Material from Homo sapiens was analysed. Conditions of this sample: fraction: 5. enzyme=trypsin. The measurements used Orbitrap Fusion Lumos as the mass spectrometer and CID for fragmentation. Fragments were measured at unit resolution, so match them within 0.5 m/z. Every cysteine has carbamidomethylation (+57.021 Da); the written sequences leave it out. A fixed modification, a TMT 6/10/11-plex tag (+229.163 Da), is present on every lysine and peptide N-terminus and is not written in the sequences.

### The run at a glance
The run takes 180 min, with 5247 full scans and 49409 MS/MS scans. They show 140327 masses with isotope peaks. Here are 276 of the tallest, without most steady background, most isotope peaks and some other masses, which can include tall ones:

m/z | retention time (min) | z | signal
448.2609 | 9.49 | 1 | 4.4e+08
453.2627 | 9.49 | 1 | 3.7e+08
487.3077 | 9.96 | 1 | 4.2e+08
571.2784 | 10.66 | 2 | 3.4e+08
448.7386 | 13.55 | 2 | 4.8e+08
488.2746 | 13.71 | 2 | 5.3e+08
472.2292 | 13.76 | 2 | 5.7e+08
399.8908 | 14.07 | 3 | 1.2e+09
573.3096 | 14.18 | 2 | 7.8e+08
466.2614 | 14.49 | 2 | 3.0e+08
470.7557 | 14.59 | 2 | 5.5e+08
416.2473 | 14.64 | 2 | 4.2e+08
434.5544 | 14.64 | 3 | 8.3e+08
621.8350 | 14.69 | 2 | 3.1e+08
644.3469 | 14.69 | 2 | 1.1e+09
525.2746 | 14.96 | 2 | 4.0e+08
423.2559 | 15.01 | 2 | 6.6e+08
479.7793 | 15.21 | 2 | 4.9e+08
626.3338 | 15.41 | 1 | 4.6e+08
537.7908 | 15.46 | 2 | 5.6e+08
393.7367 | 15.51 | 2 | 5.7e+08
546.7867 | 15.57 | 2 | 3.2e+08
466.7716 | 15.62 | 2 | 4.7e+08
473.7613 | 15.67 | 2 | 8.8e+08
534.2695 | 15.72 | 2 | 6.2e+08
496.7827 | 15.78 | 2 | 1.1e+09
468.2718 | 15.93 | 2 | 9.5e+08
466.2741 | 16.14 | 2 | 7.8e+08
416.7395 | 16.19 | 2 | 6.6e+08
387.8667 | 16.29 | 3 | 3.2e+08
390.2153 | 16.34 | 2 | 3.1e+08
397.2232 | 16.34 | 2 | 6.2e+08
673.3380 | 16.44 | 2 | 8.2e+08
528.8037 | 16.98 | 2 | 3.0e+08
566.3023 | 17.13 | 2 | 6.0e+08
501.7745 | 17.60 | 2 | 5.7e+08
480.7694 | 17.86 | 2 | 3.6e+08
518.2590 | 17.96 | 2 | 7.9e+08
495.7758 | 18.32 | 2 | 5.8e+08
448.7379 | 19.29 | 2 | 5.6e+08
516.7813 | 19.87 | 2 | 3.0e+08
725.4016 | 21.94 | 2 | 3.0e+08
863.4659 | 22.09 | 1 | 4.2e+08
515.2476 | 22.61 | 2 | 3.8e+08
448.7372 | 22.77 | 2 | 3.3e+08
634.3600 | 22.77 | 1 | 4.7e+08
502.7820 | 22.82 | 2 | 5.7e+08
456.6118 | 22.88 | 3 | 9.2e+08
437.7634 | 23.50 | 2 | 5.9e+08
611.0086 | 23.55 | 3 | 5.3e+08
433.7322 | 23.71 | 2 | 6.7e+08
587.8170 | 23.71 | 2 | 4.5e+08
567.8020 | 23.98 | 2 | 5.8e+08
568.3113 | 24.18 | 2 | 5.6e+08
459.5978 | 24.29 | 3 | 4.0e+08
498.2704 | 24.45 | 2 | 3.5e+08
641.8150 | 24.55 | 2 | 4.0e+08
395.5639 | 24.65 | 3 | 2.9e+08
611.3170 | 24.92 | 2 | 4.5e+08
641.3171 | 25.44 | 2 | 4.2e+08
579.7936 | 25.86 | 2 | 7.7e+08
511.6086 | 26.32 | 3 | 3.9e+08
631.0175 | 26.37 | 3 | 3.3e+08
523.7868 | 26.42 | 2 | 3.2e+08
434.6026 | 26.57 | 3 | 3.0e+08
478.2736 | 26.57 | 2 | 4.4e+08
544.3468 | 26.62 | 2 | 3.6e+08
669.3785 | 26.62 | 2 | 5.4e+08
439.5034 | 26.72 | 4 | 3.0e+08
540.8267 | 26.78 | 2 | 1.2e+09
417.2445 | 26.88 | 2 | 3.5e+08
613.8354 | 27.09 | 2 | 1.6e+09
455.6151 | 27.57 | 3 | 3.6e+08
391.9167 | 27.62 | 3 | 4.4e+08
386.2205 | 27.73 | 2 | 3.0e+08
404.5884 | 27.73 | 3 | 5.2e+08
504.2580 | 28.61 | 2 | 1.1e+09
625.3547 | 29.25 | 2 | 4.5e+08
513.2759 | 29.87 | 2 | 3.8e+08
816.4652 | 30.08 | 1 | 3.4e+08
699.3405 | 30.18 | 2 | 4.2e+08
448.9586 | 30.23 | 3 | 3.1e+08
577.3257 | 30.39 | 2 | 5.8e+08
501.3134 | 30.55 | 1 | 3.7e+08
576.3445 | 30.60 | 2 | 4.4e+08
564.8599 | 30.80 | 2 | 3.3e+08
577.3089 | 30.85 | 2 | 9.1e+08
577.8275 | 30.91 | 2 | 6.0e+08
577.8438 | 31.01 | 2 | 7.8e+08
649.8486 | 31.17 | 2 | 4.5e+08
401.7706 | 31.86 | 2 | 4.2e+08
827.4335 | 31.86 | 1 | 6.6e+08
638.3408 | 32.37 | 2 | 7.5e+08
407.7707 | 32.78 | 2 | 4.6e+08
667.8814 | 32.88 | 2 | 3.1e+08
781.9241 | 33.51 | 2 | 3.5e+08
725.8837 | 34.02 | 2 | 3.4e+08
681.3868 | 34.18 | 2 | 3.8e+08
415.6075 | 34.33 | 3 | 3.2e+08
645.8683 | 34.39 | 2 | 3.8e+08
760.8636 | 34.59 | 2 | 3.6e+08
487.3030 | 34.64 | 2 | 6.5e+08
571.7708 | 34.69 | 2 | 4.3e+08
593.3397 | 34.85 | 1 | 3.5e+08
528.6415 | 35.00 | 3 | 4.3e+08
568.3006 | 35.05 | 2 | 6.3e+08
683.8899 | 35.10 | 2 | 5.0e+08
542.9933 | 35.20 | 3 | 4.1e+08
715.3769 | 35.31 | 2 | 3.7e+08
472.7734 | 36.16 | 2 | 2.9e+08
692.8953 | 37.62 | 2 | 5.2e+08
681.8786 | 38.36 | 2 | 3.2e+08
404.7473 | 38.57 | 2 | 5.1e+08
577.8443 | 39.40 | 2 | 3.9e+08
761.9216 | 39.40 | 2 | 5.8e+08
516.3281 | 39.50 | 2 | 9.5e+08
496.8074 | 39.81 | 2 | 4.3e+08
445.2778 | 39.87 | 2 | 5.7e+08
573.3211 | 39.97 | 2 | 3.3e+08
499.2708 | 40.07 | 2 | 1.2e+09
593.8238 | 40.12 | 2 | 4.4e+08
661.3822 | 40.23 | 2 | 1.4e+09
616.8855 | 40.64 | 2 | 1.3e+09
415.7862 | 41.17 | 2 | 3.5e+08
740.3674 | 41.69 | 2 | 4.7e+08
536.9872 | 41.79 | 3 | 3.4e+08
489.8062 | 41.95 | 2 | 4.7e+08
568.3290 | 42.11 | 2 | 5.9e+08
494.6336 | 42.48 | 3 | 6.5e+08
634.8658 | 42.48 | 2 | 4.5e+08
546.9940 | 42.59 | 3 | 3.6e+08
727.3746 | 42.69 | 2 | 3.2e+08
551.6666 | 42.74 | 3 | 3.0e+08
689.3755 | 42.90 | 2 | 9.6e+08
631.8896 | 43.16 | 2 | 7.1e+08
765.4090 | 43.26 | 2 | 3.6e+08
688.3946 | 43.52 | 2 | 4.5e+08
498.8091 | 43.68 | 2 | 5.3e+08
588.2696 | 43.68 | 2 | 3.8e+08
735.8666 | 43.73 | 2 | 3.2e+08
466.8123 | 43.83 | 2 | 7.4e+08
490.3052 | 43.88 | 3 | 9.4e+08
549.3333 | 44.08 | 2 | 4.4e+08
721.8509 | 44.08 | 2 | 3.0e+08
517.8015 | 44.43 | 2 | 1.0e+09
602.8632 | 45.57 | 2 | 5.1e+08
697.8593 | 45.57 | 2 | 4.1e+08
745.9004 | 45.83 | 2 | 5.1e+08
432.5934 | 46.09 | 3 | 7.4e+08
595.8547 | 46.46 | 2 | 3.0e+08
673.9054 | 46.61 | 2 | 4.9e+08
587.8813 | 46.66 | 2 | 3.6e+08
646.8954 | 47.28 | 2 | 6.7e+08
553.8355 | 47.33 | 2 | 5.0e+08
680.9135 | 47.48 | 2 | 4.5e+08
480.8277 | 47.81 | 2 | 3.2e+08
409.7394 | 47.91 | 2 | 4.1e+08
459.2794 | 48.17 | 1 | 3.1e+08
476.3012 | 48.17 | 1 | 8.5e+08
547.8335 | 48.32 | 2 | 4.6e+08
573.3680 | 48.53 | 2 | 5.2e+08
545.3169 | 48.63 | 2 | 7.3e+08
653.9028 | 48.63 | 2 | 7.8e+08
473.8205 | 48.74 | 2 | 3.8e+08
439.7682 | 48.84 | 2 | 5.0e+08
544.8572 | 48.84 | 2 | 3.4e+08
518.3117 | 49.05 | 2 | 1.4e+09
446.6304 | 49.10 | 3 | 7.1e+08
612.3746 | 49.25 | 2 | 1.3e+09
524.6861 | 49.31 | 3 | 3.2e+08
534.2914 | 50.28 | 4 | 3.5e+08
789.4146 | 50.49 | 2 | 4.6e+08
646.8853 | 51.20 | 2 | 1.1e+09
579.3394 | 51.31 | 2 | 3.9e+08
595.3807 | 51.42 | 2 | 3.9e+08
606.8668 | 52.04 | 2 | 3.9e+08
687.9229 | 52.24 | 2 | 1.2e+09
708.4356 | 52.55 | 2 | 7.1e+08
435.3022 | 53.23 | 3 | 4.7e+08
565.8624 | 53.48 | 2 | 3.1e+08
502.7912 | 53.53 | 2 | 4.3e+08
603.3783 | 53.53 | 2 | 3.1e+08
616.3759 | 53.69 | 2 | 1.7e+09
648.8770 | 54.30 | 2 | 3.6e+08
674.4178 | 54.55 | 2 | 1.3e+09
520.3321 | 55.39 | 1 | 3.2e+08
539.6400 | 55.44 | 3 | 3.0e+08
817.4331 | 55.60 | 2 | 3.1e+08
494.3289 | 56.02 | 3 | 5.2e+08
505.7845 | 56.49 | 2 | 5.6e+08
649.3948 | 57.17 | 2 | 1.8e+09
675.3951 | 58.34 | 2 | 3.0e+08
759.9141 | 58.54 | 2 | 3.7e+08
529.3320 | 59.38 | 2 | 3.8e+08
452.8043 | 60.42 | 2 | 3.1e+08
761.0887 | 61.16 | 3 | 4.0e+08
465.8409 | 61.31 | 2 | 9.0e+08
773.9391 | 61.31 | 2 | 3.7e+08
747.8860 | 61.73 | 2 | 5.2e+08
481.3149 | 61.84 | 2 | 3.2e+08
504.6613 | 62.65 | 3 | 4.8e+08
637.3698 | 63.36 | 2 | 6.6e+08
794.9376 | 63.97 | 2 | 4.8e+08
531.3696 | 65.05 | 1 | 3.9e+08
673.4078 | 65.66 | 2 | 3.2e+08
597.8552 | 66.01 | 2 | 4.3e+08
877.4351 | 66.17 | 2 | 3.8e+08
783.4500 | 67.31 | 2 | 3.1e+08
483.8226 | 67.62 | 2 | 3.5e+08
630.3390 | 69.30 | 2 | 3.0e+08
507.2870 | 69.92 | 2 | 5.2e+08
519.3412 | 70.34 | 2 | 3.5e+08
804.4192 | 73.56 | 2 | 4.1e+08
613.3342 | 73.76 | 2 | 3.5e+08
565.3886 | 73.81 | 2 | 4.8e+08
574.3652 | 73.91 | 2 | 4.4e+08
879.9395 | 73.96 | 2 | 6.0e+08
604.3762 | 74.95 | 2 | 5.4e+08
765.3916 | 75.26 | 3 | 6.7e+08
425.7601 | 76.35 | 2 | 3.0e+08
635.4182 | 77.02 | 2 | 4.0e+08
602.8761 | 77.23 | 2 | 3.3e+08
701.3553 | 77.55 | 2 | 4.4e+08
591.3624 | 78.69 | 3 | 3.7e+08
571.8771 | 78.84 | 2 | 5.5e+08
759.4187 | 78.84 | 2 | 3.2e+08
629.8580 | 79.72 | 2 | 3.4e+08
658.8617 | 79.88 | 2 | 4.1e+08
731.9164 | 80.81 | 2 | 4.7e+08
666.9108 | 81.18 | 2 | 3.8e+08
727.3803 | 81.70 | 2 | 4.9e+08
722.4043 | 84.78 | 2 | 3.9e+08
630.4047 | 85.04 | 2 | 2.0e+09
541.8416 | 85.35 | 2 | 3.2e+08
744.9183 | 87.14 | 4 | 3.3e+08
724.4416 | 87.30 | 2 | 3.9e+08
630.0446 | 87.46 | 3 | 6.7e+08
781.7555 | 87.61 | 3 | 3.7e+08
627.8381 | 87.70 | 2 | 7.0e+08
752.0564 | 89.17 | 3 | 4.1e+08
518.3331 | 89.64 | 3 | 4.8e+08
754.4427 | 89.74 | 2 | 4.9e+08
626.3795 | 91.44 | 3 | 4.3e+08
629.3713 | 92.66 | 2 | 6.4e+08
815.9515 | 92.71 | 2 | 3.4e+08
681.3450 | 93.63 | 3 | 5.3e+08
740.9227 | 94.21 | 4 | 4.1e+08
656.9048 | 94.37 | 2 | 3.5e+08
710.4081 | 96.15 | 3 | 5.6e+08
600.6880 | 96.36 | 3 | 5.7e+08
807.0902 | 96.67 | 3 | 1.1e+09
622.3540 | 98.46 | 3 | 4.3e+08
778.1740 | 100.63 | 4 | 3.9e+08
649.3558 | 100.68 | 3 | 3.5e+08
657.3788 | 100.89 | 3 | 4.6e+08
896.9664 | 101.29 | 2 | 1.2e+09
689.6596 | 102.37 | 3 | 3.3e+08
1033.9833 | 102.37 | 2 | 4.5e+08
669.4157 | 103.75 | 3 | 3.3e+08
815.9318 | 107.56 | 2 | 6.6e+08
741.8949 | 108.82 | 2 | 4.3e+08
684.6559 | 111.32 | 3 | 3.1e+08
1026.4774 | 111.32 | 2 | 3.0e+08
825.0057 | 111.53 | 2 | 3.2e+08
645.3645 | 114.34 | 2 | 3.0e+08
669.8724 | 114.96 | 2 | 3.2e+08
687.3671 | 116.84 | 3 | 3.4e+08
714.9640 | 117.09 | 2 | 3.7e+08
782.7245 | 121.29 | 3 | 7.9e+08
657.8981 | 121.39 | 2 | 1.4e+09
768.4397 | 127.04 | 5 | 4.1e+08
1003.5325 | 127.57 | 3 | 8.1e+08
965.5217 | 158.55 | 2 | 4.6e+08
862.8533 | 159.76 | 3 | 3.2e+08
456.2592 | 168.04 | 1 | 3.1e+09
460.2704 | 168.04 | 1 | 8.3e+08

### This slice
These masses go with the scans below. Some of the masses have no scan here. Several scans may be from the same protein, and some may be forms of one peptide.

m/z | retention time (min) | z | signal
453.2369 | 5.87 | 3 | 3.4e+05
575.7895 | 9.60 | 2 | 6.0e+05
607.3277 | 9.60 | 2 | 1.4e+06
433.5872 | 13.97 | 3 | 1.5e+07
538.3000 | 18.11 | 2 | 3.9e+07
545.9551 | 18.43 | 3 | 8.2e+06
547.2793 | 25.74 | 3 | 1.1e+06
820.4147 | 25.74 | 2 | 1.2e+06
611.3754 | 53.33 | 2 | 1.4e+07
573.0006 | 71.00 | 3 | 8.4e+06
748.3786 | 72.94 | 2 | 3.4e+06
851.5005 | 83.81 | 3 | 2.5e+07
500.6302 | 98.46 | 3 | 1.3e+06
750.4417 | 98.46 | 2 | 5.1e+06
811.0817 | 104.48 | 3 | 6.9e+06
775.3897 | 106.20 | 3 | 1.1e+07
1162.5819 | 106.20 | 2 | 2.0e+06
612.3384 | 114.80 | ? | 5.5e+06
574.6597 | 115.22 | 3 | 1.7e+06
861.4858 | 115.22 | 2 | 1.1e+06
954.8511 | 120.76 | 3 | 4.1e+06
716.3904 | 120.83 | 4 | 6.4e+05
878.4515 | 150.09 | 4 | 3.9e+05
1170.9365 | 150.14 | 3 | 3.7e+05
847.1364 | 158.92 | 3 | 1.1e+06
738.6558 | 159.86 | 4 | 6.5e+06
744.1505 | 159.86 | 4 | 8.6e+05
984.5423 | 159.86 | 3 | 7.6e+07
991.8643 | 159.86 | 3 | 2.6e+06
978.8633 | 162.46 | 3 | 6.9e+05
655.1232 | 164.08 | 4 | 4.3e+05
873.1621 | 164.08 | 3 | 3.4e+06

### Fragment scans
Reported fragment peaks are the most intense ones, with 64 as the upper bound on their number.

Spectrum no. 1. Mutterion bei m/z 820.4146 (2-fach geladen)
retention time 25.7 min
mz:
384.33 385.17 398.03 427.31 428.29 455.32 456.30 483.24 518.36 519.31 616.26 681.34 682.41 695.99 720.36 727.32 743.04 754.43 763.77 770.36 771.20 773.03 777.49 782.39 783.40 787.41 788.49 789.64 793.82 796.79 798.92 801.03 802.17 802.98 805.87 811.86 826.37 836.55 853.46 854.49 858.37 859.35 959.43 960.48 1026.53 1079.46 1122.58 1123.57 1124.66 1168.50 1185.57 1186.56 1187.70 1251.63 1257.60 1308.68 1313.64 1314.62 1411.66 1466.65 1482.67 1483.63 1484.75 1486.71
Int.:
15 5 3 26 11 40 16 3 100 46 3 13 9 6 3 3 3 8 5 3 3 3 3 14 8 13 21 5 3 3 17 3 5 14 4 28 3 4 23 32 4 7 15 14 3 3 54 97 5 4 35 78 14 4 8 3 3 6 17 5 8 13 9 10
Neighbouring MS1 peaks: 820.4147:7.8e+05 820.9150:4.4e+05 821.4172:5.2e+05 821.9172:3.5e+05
Assignment: PGAPETAPGDGAGASR, probability 90%
Peak assignments: b2 (384.33), b2 13C (385.17), a3 (427.31), b3 (455.32), b3 13C (456.30), y6 (518.36), y6 13C (519.31), y7-NH3 (616.26), b5 (681.34), a6 (754.43), y9-NH3 (770.36), b6 (782.39), b6 13C (783.40), y9 (787.41), b7 (853.46), y10 (858.37), y11 (959.43), b10 (1122.58), y13-NH3 (1168.50), y13 (1185.57), y15 (1313.64)

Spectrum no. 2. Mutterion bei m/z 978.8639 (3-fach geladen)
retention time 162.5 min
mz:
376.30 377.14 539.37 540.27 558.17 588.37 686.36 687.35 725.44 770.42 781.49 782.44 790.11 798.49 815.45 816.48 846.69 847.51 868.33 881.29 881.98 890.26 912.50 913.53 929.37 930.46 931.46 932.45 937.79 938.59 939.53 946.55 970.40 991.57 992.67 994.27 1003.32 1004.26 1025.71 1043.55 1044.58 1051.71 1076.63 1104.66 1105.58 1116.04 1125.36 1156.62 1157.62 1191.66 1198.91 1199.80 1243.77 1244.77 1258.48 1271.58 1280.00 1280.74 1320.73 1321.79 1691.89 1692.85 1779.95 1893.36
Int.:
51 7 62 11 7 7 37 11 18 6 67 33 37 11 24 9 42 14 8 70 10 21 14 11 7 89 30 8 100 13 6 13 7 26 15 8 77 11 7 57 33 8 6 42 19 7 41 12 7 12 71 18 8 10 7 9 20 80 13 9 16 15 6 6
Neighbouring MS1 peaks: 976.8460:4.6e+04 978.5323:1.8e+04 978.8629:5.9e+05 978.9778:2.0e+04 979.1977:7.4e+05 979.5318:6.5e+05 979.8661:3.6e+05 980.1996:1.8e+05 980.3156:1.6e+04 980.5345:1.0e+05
Assignment: QGLN[-17.0265]GVPILSEEELSLLDEFYK, probability 50% or Q[-17.0265]GLNGVPILSEEELSLLDEFYK, probability 20%
Peak assignments (best match): y1 (376.30), y1 13C (377.14), y2 (539.37), y2 13C (540.27), y3 (686.36), y3 13C (687.35), b12²⁺ (725.44), b6 (781.49), b6 13C (782.44), b13²⁺ (790.11), y4-NH3 (798.49), y4 (815.45), y4 13C (816.48), b14²⁺ (846.69), b15-H2O²⁺ (881.29), b15²⁺ (890.26), y5-H2O (912.50), y5 (930.46), y5 13C (931.46), b16-H2O²⁺ (937.79), b16²⁺ (946.55), b8 (991.57), b8 13C (992.67), b17-H2O²⁺ (994.27), b17²⁺ (1003.32), y6 (1043.55), y6 13C (1044.58), b18-H2O²⁺ (1051.71), a9 (1076.63), b9 (1104.66), b9 13C (1105.58), b19-H2O²⁺ (1116.04), b19²⁺ (1125.36), y7 (1156.62), y7 13C (1157.62), b10 (1191.66), b20²⁺ (1198.91), y8 (1243.77), b21²⁺ or y21-H2O²⁺ (1280.00), b11 (1320.73), b11 13C (1321.79), b14 (1691.89), b14 13C (1692.85)

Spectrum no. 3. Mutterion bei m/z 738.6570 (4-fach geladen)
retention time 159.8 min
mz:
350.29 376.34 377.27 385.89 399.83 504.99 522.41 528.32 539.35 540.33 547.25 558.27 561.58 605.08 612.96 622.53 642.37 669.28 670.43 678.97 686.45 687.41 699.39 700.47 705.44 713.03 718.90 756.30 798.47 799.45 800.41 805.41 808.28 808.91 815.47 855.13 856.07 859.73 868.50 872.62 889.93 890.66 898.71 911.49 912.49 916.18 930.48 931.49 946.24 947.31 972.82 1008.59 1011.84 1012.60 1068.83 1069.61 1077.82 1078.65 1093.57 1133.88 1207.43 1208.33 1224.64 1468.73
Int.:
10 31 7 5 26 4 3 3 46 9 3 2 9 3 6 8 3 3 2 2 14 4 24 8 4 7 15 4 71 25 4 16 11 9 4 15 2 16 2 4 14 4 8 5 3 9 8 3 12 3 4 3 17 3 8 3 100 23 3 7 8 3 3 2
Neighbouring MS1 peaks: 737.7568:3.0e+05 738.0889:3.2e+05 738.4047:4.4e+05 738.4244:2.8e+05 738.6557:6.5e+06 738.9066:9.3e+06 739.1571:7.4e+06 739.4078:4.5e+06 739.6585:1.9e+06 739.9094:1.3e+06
Assignment: QGLNGVPILSEEELSLLDEFYK, probability 99%
Peak assignments: b5²⁺ (350.29), y1 (376.34), y1 13C (377.27), b3 (528.32), y2 (539.35), y2 13C (540.33), b9²⁺ (561.58), y8²⁺ (622.53), b4 (642.37), y9²⁺ (678.97), y3 (686.45), y3 13C (687.41), b5 (699.39), b5 13C (700.47), b6 or b13²⁺ (798.47), y11²⁺ (808.28), y4 (815.47), b14²⁺ (855.13), y12²⁺ (872.62), b15-H2O²⁺ or b15-NH3²⁺ (889.93), b15²⁺ (898.71), y13²⁺ (916.18), y5 (930.48), y5 13C (931.49), b16-H2O²⁺ (946.24), b8 (1008.59), b17²⁺ (1011.84), y16²⁺ (1077.82), b20²⁺ (1207.43), y10-NH3 (1468.73)

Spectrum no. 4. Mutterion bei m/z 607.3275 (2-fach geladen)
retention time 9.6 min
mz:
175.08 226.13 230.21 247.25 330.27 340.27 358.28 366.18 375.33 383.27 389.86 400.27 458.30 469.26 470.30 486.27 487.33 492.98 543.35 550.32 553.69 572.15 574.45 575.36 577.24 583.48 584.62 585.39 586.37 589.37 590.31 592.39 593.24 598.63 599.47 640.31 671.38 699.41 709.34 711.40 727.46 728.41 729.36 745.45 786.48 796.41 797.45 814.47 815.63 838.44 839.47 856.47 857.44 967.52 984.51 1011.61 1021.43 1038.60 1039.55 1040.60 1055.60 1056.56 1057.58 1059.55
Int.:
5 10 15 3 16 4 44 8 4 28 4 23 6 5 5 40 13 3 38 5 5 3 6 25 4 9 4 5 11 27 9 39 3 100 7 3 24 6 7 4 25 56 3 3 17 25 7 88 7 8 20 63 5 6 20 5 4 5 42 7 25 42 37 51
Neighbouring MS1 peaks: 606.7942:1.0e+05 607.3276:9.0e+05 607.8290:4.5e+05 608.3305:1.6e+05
Assignment: QQGPSSPQR, probability 99%
Peak assignments: y1 (175.08), a1 (330.27), b1 (358.28), y3-NH3 (383.27), y3 (400.27), a2 (458.30), y4-NH3 (470.30), b2 (486.27), y4 (487.33), b3 (543.35), y5 (574.45), p-H2O²⁺ (598.63), b4 (640.31), y6 (671.38), a5 (699.41), b5-H2O (709.34), y7-NH3 (711.40), b5 (727.46), y7 (728.41), y7 13C (729.36), a6 (786.48), b6-H2O (796.41), b6 (814.47), b6 13C (815.63), y8-H2O (838.44), y8-NH3 (839.47), y8 (856.47), y8 13C (857.44), a8 (1011.61), b8 (1039.55), b8 13C (1040.60)

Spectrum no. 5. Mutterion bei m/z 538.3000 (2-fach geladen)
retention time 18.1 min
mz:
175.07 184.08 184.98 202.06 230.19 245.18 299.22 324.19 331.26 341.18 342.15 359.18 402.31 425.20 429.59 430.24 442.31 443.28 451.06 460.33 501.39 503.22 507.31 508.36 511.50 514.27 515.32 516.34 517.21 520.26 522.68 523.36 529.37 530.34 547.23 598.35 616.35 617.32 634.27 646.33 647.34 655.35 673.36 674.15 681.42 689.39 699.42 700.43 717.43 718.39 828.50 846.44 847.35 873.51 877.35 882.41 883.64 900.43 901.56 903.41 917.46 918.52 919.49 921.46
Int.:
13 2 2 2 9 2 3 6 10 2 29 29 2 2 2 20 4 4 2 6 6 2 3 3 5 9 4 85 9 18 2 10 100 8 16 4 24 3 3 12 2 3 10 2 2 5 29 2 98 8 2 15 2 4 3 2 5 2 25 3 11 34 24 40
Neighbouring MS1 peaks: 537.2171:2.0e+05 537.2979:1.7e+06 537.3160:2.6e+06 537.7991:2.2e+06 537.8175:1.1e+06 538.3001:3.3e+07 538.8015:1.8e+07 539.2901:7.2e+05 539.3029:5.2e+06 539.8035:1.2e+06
Assignment: EAVSTPSR, probability 99%
Peak assignments: y1 (175.07), y2-NH3 (245.18), a1 (331.26), y3-H2O (341.18), y3-NH3 (342.15), y3 or b1 (359.18), a2 (402.31), b2 (430.24), y4-H2O (442.31), y4 (460.33), a3 (501.39), y5 (547.23), b4-H2O (598.35), b4 (616.35), b4 13C (617.32), y6 (646.33), y6 13C (647.34), a5 (689.39), b5-H2O or y7-H2O (699.42), y7 (717.43), y7 13C (718.39), a7 (873.51), b7 (901.56)

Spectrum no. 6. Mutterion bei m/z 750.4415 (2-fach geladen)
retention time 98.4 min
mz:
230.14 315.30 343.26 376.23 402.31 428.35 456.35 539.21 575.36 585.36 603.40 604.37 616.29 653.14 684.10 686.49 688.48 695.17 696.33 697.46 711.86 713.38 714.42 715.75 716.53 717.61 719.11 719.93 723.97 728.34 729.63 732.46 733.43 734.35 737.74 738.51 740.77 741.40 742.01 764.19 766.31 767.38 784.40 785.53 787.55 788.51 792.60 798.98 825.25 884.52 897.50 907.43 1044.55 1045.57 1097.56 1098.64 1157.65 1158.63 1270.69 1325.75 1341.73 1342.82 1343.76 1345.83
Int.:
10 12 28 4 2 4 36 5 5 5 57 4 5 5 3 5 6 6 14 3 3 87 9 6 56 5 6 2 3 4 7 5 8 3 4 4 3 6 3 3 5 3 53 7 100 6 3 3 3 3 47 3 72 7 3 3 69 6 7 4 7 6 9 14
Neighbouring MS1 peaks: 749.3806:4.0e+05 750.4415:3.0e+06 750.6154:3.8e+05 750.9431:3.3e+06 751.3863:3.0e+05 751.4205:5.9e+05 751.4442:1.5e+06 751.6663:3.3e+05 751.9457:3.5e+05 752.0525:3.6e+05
Assignment: IIFIAPPSQER, probability 99%
Peak assignments: a1 (315.30), b1 (343.26), a2 (428.35), b2 (456.35), a3 (575.36), b3-H2O (585.36), b3 (603.40), b3 13C (604.37), y5 (616.29), a4 (688.48), y6-NH3 (696.33), y6-NH3 13C (697.46), y6 (713.38), y6 13C (714.42), b4 (716.53), b4 13C (717.61), y7-H2O (766.31), y7 (784.40), y7 13C (785.53), b5 (787.55), b5 13C (788.51), b6 (884.52), y8 (897.50), y9 (1044.55), y9 13C (1045.57), y10 (1157.65), y10 13C (1158.63), b10 (1325.75)

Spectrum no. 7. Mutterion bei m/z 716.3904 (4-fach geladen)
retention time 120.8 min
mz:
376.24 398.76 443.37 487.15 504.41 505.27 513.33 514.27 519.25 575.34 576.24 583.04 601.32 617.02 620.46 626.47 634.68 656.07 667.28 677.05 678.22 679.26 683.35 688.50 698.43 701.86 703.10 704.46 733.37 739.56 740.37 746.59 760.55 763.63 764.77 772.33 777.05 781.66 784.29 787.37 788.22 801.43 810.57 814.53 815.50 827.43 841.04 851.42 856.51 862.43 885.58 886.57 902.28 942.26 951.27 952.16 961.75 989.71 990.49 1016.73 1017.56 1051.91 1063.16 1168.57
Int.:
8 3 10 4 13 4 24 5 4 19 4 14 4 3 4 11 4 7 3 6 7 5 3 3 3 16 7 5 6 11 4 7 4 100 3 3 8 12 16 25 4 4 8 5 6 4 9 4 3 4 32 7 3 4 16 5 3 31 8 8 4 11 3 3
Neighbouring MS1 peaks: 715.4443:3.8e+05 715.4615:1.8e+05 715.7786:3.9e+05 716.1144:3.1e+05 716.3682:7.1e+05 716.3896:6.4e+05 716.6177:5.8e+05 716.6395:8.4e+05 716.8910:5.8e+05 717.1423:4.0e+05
Assignment: QLETLAPSLQDPSQDSLAIIPSGPR, probability 90%
Peak assignments: a2 (443.37), y5 (513.33), y5 13C (514.27), y6 (626.47), y7 (739.56), y7 13C (740.37), y15²⁺ (777.05), y8 (810.57), b5 (814.53), y16²⁺ (841.04), b6 (885.58), b6 13C (886.57), y19²⁺ (989.71)

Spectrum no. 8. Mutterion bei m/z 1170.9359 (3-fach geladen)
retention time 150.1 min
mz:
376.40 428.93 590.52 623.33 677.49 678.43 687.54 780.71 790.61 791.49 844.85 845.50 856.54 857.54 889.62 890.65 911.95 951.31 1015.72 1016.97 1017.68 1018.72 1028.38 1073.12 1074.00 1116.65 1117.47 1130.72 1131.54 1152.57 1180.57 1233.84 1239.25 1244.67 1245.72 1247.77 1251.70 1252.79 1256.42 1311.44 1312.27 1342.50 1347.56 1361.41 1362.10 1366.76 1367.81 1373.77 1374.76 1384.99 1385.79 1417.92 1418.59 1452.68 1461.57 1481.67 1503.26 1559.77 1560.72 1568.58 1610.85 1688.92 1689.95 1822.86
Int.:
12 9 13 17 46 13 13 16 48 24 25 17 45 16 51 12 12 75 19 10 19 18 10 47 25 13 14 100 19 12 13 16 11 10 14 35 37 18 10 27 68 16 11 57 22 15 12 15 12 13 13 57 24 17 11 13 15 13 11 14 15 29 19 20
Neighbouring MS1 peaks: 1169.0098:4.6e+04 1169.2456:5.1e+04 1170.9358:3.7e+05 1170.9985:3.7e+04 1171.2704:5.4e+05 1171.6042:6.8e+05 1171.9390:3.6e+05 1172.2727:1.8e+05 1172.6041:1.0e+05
Assignment: RLLEDFLQEGEEPDEDDAYQVLSTLK, probability 99%
Peak assignments: y1 (376.40), b5²⁺ (428.93), y3 (590.52), y4 (677.49), y4 13C (678.43), b9²⁺ (687.54), b11²⁺ (780.71), y5 (790.61), y5 13C (791.49), b5 (856.54), b5 13C (857.54), y6 (889.62), y6 13C (890.65), y14²⁺ (911.95), b14²⁺ (951.31), b15²⁺ (1015.72), y7 (1017.68), b16²⁺ (1073.12), b7 (1116.65), b17²⁺ (1130.72), y9-H2O (1233.84), b8 (1244.67), y20-H2O²⁺ (1245.72), b19²⁺ (1247.77), y9 (1251.70), y9 13C (1252.79), b21²⁺ (1361.41), y10 (1366.76), y10 13C (1367.81), b9 (1373.77), b9 13C (1374.76), y22²⁺ (1385.79), b22²⁺ (1417.92), b23-NH3²⁺ or b23-H2O²⁺ (1452.68), b23²⁺ (1461.57), b25²⁺ (1568.58), y12 (1610.85), b12 (1688.92), b12 13C (1689.95), y14 (1822.86)

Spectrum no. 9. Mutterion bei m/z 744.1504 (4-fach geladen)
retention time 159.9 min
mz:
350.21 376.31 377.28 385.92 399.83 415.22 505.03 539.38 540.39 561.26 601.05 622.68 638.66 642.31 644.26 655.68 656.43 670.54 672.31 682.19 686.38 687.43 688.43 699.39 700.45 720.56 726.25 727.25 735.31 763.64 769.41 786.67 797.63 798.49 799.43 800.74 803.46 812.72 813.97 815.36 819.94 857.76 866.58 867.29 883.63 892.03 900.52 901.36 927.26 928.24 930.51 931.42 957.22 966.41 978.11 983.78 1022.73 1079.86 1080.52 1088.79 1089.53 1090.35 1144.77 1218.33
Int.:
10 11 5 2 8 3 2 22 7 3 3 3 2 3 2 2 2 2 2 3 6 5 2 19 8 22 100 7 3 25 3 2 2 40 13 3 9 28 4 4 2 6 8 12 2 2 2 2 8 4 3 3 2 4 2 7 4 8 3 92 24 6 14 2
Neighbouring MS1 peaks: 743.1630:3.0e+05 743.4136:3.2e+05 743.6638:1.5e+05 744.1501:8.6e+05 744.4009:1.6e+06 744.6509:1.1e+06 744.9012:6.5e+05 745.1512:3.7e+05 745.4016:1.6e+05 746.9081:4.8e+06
Compared with scan 3, the neutral mass is about 21.97 Da heavier. Recurring here: that scan's b4, b5, b5²⁺, y1, y2, y3, y4 and y5. Moved by the same mass, divided by the ion's charge: scan 3's b17²⁺ to 1022.73, b20²⁺ to 1218.33, y16²⁺ to 1088.79.
Assignment: QGLNGVPILSEEELSLLDEFYK + a sodium ion in place of a proton (+21.982 Da) (site open), probability 90%
Peak assignments: b5²⁺ (350.21), y1 (376.31), b6²⁺ (399.83), b2 (415.22), y2 (539.38), y2 13C (540.39), b4 (642.31), y3 (686.38), b5 (699.39), b5 13C (700.45), b6 (798.49), b6 13C (799.43), y4 (815.36), y5 (930.51), b17²⁺ (1022.73), y16-H2O²⁺ or b18²⁺ (1079.86), y16²⁺ (1088.79), b19²⁺ (1144.77), b20²⁺ (1218.33)

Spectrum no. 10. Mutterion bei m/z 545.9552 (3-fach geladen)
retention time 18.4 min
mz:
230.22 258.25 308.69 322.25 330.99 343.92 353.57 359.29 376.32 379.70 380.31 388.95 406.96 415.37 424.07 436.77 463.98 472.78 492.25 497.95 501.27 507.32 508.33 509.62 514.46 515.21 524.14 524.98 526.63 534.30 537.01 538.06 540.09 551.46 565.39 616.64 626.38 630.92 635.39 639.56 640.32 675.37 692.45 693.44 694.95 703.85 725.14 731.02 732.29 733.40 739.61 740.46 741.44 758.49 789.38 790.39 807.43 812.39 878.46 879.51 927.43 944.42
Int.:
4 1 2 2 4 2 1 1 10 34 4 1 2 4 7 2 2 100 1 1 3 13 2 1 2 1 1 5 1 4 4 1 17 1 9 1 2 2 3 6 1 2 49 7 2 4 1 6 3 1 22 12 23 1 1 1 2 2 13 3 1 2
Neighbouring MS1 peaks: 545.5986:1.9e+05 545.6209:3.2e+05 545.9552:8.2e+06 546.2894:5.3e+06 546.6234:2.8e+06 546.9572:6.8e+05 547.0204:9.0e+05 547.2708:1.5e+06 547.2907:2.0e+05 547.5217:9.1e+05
Assignment: ERQDADGQMK, probability 99%
Peak assignments: b3²⁺ (322.25), y1 (376.32), b4²⁺ (379.70), b5²⁺ (415.37), b6²⁺ (472.78), b7²⁺ (501.27), y2 (507.32), y2 13C (508.33), p-H2O³⁺ (540.09), b8²⁺ (565.39), y3 (635.39), y9²⁺ (639.56), y4-NH3 (675.37), y4 (692.45), y4 13C (693.44), b4-NH3 (741.44), y5 (807.43), y6 (878.46), y6 13C (879.51), b6 (944.42)

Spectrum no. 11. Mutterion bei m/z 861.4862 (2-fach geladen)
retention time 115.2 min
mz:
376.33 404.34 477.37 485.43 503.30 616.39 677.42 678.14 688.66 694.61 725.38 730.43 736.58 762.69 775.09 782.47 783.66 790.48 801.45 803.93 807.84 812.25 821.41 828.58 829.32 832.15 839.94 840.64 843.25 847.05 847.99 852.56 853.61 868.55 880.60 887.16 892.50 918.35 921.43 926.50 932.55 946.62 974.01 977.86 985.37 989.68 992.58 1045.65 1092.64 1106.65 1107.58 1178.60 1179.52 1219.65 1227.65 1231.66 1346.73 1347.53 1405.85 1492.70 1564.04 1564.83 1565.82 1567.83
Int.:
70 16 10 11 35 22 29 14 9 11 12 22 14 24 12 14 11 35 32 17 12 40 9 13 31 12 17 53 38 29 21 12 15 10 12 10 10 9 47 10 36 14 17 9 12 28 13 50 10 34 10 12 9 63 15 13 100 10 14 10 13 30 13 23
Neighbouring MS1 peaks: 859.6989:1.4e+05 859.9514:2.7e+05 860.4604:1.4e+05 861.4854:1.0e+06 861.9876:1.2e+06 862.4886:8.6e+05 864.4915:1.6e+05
Assignment: SSVINAMLWDK, probability 99%
Peak assignments: y1 (376.33), b2 (404.34), b3 (503.30), b4 (616.39), y3 (677.42), b5 (730.43), y4 (790.48), b6 (801.45), p-H2O²⁺ (852.56), y5 (921.43), b7 (932.55), y6 (992.58), b8 (1045.65), y7 (1106.65), y7 13C (1107.58), y8 (1219.65), b9 (1231.66), b10 (1346.73), b10 13C (1347.53), y10 (1405.85)

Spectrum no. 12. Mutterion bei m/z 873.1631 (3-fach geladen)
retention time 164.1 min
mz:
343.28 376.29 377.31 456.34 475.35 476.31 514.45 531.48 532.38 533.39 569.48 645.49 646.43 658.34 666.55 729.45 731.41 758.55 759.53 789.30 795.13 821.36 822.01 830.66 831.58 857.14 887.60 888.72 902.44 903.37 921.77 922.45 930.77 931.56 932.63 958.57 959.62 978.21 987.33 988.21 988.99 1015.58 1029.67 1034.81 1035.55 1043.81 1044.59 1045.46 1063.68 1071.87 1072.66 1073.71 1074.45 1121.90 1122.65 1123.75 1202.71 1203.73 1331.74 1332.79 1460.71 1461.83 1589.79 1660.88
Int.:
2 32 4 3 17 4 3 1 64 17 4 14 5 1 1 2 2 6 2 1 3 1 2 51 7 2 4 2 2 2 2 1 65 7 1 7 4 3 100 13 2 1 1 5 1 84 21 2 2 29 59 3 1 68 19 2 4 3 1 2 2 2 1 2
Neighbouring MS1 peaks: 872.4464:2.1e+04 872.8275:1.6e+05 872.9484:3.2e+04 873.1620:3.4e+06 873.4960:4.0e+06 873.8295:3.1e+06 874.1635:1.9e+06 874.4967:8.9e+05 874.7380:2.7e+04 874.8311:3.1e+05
Assignment: ILLCTGAIMEEQAAELLGVK, probability 99%
Peak assignments: b1 (343.28), y1 (376.29), y1 13C (377.31), b2 (456.34), y2 (475.35), y2 13C (476.31), y3-H2O (514.45), y3 (532.38), y3 13C (533.39), b3 (569.48), y4 (645.49), y4 13C (646.43), b4 (729.45), y5 (758.55), y5 13C (759.53), b12²⁺ (795.13), y13²⁺ or b13²⁺ (830.66), b15²⁺ (930.77), b16-H2O²⁺ (978.21), b16²⁺ (987.33), y8 (1029.67), b17-H2O²⁺ (1034.81), b17²⁺ (1043.81), b19²⁺ (1121.90), b9 (1202.71), b9 13C (1203.73), b10 (1331.74), b11 (1460.71), b11 13C (1461.83)

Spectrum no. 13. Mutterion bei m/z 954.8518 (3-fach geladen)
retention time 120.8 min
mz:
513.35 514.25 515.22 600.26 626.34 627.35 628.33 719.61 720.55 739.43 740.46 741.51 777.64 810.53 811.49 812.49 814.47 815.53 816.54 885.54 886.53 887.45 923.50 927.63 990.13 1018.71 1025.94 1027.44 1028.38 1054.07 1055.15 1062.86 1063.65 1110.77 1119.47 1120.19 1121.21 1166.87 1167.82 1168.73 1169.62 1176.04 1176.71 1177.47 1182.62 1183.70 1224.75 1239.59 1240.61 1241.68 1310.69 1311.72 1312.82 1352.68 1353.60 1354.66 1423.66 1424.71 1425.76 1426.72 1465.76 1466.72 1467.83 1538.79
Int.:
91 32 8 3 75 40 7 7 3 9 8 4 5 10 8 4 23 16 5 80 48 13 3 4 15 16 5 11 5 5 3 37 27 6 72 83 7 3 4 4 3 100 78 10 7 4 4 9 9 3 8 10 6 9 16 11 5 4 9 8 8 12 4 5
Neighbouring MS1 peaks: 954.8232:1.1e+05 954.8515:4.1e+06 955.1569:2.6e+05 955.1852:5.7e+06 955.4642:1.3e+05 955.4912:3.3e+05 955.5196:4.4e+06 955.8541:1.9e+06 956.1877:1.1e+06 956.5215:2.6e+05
Same neutral mass as scan 7, in a different charge state and at about the same time. Shared peaks include scan 7's b5, b6, y5, y6, y7 and y8.
Assignment: QLETLAPSLQDPSQDSLAIIPSGPR, probability 99%
Peak assignments: y5 (513.35), y5 13C (514.25), b3 (600.26), y6 (626.34), y14²⁺ (719.61), y7 (739.43), y8 (810.53), b5 (814.47), b6 (885.54), b6 13C (886.53), y9 (923.50), b17²⁺ (1027.44), b18²⁺ (1062.86), b19²⁺ (1119.47), b20²⁺ (1176.04), b9 (1182.62), b9 13C (1183.70), b10 (1310.69), b11 (1425.76), b11 13C (1426.72)

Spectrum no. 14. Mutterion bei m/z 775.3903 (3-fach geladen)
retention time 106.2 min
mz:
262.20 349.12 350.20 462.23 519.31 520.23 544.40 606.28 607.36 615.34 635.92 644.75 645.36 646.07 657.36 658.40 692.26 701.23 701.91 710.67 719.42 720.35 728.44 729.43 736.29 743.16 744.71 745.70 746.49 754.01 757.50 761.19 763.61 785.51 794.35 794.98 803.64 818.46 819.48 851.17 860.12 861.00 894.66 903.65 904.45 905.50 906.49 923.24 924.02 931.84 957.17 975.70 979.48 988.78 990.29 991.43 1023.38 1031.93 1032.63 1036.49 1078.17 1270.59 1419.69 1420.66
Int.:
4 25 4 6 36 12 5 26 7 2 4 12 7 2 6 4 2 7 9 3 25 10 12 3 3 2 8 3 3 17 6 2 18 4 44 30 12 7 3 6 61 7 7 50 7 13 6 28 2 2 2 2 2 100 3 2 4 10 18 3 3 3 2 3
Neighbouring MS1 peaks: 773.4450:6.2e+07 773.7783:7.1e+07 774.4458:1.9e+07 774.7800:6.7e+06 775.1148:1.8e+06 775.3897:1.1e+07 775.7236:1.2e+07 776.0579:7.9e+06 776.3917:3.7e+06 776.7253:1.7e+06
Assignment: NSLLAGGDDDTMSVISGISSR, probability 99%
Peak assignments: y2 (262.20), y3 (349.12), y3 13C (350.20), y4 (462.23), y5 (519.31), y5 13C (520.23), b3 (544.40), y6 (606.28), y6 13C (607.36), b11-H2O²⁺ (635.92), b11²⁺ (644.75), b4 (657.36), y7 (719.42), y7 13C (720.35), b5 (728.44), b5 13C (729.43), b13²⁺ (754.01), a6 (757.50), b6 (785.51), b14-H2O²⁺ (794.35), b14²⁺ (803.64), y8 (818.46), y8 13C (819.48), b15²⁺ (860.12), b16²⁺ (903.65), y9 (905.50), y9 13C (906.49), b17-H2O²⁺ (923.24), b18²⁺ (988.78), b19²⁺ (1031.93), y10 (1036.49), b11-H2O (1270.59), b12 (1419.69)

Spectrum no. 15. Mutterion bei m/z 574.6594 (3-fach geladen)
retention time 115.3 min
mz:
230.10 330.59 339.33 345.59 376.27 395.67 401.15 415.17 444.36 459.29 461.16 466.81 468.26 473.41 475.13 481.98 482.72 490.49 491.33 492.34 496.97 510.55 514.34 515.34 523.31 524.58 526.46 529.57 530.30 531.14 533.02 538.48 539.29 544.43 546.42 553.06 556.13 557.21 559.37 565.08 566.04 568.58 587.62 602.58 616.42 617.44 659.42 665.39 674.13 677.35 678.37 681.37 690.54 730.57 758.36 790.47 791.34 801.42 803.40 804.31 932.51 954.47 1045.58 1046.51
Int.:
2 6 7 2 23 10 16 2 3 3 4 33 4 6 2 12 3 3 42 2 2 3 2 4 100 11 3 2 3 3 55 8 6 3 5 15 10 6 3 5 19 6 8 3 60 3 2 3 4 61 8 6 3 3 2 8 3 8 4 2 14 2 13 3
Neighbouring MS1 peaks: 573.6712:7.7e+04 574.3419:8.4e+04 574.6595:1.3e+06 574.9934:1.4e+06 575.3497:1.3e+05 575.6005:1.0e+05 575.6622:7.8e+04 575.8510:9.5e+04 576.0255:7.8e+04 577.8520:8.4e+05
The same neutral mass as scan 11, in a different charge state and at about the same time. Recurring here: that scan's b5, b6, b7, b8, y1, y3 and y4.
Assignment: SSVINAMLWDK, probability 99%
Peak assignments: y1 (376.27), y4²⁺ (395.67), b6²⁺ (401.15), b7²⁺ (466.81), y2 (491.33), y2 13C (492.34), y6²⁺ (496.97), b8²⁺ (523.31), b4 or b9²⁺ (616.42), y3 (677.35), y3 13C (678.37), b5 (730.57), y4 (790.47), y4 13C (791.34), b6 (801.42), b7 (932.51), b8 (1045.58), b8 13C (1046.51)

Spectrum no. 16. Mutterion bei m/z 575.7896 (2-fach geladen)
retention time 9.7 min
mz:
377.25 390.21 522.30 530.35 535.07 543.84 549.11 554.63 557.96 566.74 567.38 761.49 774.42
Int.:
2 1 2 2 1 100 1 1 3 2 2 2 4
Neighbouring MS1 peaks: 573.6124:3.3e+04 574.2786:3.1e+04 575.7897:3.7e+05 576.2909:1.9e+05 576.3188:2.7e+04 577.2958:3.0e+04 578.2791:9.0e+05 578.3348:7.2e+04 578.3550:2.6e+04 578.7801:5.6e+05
Assignment: M[+15.9949]PSAEQSR, probability 90%
Peak assignments: p-H2O²⁺ (566.74), y7 (774.42)

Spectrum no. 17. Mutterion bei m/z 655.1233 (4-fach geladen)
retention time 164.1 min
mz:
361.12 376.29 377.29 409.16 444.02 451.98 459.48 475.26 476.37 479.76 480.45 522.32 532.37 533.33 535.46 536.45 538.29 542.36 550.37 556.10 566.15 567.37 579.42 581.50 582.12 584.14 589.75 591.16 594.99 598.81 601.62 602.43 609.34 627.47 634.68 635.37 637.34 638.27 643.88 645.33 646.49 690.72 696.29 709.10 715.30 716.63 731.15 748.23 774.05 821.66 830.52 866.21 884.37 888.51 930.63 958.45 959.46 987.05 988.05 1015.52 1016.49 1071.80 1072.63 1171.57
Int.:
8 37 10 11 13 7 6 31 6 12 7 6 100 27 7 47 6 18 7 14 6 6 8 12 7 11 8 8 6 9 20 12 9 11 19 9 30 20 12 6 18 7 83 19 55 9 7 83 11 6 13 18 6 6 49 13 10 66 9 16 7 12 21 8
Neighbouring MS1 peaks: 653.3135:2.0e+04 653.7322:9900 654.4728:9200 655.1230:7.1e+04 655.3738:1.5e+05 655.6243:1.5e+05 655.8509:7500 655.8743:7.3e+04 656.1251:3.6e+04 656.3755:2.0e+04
Same neutral mass as scan 12, at another charge and at about the same time. Recurring here: scan 12's b15²⁺, b16²⁺, y1, y2, y3 and y4.
Assignment: ILLCTGAIMEEQAAELLGVK, probability 99%
Peak assignments: y1 (376.29), y1 13C (377.29), y2 (475.26), y2 13C (476.37), y7²⁺ or b7²⁺ (479.76), y3 (532.37), y3 13C (533.33), b8²⁺ (536.45), y9²⁺ (579.42), y4-H2O (627.47), y10²⁺ (643.88), y4 (645.33), b11²⁺ (731.15), y12²⁺ (774.05), y14²⁺ or b14²⁺ (866.21), b15²⁺ (930.63), b7 or y7 (958.45), b16²⁺ (987.05), b8 or b18²⁺ (1071.80)

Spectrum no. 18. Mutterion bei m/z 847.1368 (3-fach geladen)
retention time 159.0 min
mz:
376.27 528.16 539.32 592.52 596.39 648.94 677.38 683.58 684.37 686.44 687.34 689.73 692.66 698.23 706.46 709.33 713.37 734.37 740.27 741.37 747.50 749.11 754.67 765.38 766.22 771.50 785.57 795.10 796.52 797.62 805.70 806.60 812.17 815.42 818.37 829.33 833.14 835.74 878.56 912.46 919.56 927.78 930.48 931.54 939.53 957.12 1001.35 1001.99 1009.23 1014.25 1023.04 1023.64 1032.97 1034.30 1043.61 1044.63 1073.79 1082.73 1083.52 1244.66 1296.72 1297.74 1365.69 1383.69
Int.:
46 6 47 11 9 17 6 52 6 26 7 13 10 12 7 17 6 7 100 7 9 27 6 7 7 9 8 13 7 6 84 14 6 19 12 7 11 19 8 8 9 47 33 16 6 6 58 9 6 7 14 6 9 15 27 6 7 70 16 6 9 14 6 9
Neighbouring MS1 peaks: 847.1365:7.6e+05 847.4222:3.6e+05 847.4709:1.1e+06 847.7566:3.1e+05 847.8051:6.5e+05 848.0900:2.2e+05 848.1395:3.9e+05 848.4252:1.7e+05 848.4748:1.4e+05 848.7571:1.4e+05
Relative to scan 3, the neutral mass is about 412.21 Da lighter. Recurring here: scan 3's y1, y2, y3, y4 and y5. Moved by the same mass, divided by the ion's charge: that scan's b8 to 596.39 (b4 here), b14²⁺ to 648.94 (b10²⁺ here), b15²⁺ to 692.66 (b11²⁺ here), b17²⁺ to 805.70 (b13²⁺ here), b20²⁺ to 1001.35 (b16²⁺ here).
Assignment: GVPILSEEELSLLDEFYK, probability 99%
Peak assignments: y1 (376.27), y2 (539.32), b9²⁺ (592.52), b4 (596.39), b10²⁺ (648.94), b11-H2O²⁺ (683.58), y3 (686.44), y3 13C (687.34), b11²⁺ (692.66), b5 (709.33), y10-H2O²⁺ (734.37), b12²⁺ (749.11), b6 (796.52), b13²⁺ (805.70), y4 (815.42), y5-H2O (912.46), b15²⁺ (927.78), y5 (930.48), y5 13C (931.54), b16²⁺ (1001.35), y6 (1043.61), y6 13C (1044.63), b17-H2O²⁺ (1073.79), b17²⁺ (1082.73), b10 (1296.72), b11-H2O (1365.69), b11 (1383.69)

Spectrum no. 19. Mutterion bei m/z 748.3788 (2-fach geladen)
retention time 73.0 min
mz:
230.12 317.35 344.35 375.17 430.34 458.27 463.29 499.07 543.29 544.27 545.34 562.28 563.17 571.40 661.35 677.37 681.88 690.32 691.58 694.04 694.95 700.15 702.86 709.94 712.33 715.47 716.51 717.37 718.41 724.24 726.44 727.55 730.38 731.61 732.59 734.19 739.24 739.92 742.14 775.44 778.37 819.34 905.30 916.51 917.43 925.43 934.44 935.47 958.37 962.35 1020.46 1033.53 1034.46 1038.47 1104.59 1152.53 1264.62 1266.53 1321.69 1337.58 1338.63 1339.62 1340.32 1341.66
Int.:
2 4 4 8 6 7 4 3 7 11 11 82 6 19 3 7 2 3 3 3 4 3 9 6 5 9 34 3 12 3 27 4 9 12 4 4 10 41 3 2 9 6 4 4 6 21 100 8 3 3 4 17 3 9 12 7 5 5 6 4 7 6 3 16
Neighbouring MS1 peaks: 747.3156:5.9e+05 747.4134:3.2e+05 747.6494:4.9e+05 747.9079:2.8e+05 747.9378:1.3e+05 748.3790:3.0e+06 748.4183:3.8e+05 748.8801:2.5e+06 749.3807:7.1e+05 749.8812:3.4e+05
Assignment: NNLFTDVACGR, probability 99%
Peak assignments: b1 (344.35), y3-NH3 (375.17), a2 (430.34), b2 (458.27), a3 (543.29), y5-H2O (544.27), y5 (562.28), y5 13C (563.17), b3 (571.40), y6 (677.37), a4 (690.32), b4 (718.41), p-H2O²⁺ (739.24), y7 (778.37), b5 (819.34), b6-H2O (916.51), b6-NH3 (917.43), y8 (925.43), b6 (934.44), b6 13C (935.47), y9-H2O (1020.46), b7 (1033.53), b7 13C (1034.46), y9 (1038.47), b8 (1104.59), y10 (1152.53), b9 (1264.62), b10 (1321.69)

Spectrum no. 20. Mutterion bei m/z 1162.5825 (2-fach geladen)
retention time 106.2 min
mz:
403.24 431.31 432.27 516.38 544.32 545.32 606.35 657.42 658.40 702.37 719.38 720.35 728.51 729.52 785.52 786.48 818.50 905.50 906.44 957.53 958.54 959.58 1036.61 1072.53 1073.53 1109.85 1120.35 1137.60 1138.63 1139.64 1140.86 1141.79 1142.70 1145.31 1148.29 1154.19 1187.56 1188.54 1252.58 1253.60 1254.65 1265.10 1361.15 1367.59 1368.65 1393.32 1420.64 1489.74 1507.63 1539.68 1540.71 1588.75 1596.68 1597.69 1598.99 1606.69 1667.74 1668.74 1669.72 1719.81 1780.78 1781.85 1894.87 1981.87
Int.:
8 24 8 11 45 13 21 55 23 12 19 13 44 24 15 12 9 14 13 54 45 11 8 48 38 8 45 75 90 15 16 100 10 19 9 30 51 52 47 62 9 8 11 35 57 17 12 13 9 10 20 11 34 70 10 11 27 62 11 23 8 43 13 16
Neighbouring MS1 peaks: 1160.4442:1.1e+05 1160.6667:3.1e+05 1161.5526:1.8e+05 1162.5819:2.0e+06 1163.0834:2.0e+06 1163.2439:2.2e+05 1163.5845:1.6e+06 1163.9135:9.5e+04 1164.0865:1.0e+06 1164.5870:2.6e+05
The same neutral mass as scan 14, in a different charge state and at about the same time. Recurring here: scan 14's b4, b5, b6, y6, y7, y8, y9 and y10.
Assignment: NSLLAGGDDDTMSVISGISSR, probability 99%
Peak assignments: a2 (403.24), b2 (431.31), b2 13C (432.27), a3 (516.38), b3 (544.32), b3 13C (545.32), y6 (606.35), b4 (657.42), b4 13C (658.40), y7-NH3 (702.37), y7 (719.38), b5 (728.51), b5 13C (729.52), b6 (785.52), y8 (818.50), y9 (905.50), b8 (957.53), y10 (1036.61), b9 (1072.53), b9 13C (1073.53), y11 (1137.60), b10 (1187.56), y12 (1252.58), y13 (1367.59), b13-NH3 (1489.74), y15 (1539.68), b14-NH3 (1588.75), y16 (1596.68), y17 (1667.74), y18 (1780.78)

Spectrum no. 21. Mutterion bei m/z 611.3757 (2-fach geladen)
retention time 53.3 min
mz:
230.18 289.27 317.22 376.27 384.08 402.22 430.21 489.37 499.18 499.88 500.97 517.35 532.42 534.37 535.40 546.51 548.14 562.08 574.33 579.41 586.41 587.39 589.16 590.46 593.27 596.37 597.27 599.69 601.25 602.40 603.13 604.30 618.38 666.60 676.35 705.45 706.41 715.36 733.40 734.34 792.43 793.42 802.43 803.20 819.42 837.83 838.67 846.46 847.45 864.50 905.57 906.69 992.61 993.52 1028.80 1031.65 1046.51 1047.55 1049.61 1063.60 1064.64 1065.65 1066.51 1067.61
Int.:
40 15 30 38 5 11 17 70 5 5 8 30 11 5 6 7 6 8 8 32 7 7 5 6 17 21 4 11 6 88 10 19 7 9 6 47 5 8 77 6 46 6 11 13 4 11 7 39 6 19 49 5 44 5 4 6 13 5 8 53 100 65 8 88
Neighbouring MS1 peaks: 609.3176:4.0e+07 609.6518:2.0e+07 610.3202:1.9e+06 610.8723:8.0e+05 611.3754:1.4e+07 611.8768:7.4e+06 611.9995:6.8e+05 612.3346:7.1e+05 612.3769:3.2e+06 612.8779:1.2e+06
Assignment: SLSSELK, probability 99%
Peak assignments: a1 (289.27), b1 (317.22), y1 (376.27), a2 (402.22), b2 (430.21), y2 or a3 (489.37), b3 (517.35), b4-H2O (586.41), p-H2O²⁺ (602.40), p-NH3²⁺ (603.13), b4 (604.30), y3 (618.38), y4 (705.45), y4 13C (706.41), b5-H2O (715.36), b5 (733.40), b5 13C (734.34), y5 (792.43), y5 13C (793.42), b6 (846.46), b6 13C (847.45), y6 (905.57), y6 13C (906.69)

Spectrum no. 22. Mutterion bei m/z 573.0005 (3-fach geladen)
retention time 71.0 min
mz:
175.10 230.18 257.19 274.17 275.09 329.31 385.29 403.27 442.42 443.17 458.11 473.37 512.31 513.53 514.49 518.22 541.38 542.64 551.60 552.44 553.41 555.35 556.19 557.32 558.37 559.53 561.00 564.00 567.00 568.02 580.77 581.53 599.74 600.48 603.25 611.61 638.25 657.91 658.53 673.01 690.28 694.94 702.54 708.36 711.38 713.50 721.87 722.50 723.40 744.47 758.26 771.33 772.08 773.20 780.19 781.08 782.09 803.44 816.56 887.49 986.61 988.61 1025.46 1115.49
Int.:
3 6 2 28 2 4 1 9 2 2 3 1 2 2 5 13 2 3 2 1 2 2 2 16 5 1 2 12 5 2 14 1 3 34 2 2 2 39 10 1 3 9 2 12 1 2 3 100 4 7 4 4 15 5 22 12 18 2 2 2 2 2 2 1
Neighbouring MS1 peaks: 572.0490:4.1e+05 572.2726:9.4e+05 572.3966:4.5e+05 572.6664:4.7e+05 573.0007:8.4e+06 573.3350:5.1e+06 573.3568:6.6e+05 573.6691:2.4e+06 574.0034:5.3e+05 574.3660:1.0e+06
Assignment: VLDKLGDDEVR, probability 99%
Peak assignments: y1 (175.10), y2-NH3 (257.19), y2 (274.17), b1 (329.31), y3 (403.27), b5²⁺ (514.49), y4 (518.22), b3 (557.32), b3 13C (558.37), p-H2O³⁺ (567.00), y8²⁺ (580.77), b7²⁺ (600.48), b8²⁺ (657.91), y6 (690.28), y10²⁺ (694.94), b9²⁺ (722.50), b10²⁺ (772.08), y7 (803.44)

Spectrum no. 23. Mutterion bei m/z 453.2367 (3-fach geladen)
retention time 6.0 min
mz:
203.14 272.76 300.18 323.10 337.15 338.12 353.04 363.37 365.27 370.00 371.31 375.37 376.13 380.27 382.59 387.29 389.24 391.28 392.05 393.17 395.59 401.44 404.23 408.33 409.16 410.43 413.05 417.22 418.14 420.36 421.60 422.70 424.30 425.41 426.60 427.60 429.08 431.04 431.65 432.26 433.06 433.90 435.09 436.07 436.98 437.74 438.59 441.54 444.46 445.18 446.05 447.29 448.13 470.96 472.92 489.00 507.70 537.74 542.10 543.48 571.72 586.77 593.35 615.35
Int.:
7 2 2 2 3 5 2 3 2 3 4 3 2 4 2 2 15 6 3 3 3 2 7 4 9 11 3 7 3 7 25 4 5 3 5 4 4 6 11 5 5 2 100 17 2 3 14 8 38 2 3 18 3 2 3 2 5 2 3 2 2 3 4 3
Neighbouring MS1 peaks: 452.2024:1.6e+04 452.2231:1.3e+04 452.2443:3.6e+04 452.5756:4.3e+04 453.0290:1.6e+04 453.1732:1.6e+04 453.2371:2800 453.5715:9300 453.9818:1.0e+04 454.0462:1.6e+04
Assignment: none found

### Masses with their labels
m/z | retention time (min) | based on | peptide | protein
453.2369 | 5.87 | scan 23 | not assigned | -
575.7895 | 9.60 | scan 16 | M[+15.9949]PSAEQSR | MAPKBP1
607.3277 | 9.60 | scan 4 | QQGPSSPQR | MAPKBP1
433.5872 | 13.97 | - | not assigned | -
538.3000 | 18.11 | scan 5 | EAVSTPSR | CCDC50
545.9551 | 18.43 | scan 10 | ERQDADGQMK | ROCK2
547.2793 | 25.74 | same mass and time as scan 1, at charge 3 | PGAPETAPGDGAGASR | ROCK2
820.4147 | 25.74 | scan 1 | PGAPETAPGDGAGASR | ROCK2
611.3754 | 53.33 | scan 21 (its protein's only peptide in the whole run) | SLSSELK | TRAPPC8 (rests on one peptide)
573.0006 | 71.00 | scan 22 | VLDKLGDDEVR | CAPRIN1
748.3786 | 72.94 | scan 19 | NNLFTDVACGR | MAPKBP1
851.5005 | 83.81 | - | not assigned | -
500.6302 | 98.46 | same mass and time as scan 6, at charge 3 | IIFIAPPSQER | PALS1
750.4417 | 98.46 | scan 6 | IIFIAPPSQER | PALS1
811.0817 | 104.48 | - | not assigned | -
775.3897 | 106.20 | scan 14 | NSLLAGGDDDTMSVISGISSR | STAG2
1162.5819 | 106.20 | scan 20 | NSLLAGGDDDTMSVISGISSR | STAG2
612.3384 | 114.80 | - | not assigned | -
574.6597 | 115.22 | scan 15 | SSVINAMLWDK | MFN1
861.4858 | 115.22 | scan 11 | SSVINAMLWDK | MFN1
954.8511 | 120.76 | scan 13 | QLETLAPSLQDPSQDSLAIIPSGPR | MAPKBP1
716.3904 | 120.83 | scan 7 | QLETLAPSLQDPSQDSLAIIPSGPR | MAPKBP1
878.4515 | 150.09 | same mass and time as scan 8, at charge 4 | RLLEDFLQEGEEPDEDDAYQVLSTLK | STAG2
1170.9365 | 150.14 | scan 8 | RLLEDFLQEGEEPDEDDAYQVLSTLK | STAG2
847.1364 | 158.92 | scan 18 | GVPILSEEELSLLDEFYK | CAPRIN1
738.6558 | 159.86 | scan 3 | QGLNGVPILSEEELSLLDEFYK | CAPRIN1
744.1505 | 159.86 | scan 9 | QGLNGVPILSEEELSLLDEFYK with a sodium ion in place of a proton (+21.982 Da); the site is not settled | CAPRIN1
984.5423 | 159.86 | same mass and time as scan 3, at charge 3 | QGLNGVPILSEEELSLLDEFYK | CAPRIN1
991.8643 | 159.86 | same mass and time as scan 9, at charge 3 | QGLNGVPILSEEELSLLDEFYK, carrying a sodium ion in place of a proton (+21.982 Da) at an undetermined site | CAPRIN1
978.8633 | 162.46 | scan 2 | QGLN[-17.0265]GVPILSEEELSLLDEFYK (uncertain) | CAPRIN1, if the peptide is right
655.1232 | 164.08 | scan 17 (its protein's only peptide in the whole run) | ILLCTGAIMEEQAAELLGVK | EEF1AKMT1 (rests on one peptide)
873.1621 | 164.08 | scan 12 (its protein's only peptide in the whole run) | ILLCTGAIMEEQAAELLGVK | EEF1AKMT1 (rests on one peptide)

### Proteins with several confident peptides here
- Scans 1 and 10: 2 peptides of Rho-associated protein kinase 2 (ROCK2, O75116). These scans cover residues 11-26 and 851-860 of its 1388 residues.
- Scans 3, 9, 18 and 22: 3 peptides of Caprin-1 (CAPRIN1, Q14444). These scans cover residues 155-165 and 170-191 of its 709 residues. Scan 2 may belong here too.
- Scans 4, 7, 13, 16 and 19: 4 peptides of Mitogen-activated protein kinase-binding protein 1 (MAPKBP1, O60336). These scans cover residues 231-241, 756-764, 874-898 and 1445-1452 of its 1514 residues.
- Scans 8, 14 and 20: 2 peptides of Cohesin subunit SA-2 (STAG2, Q8N3U4). These scans cover residues 667-692 and 1046-1066 of its 1231 residues.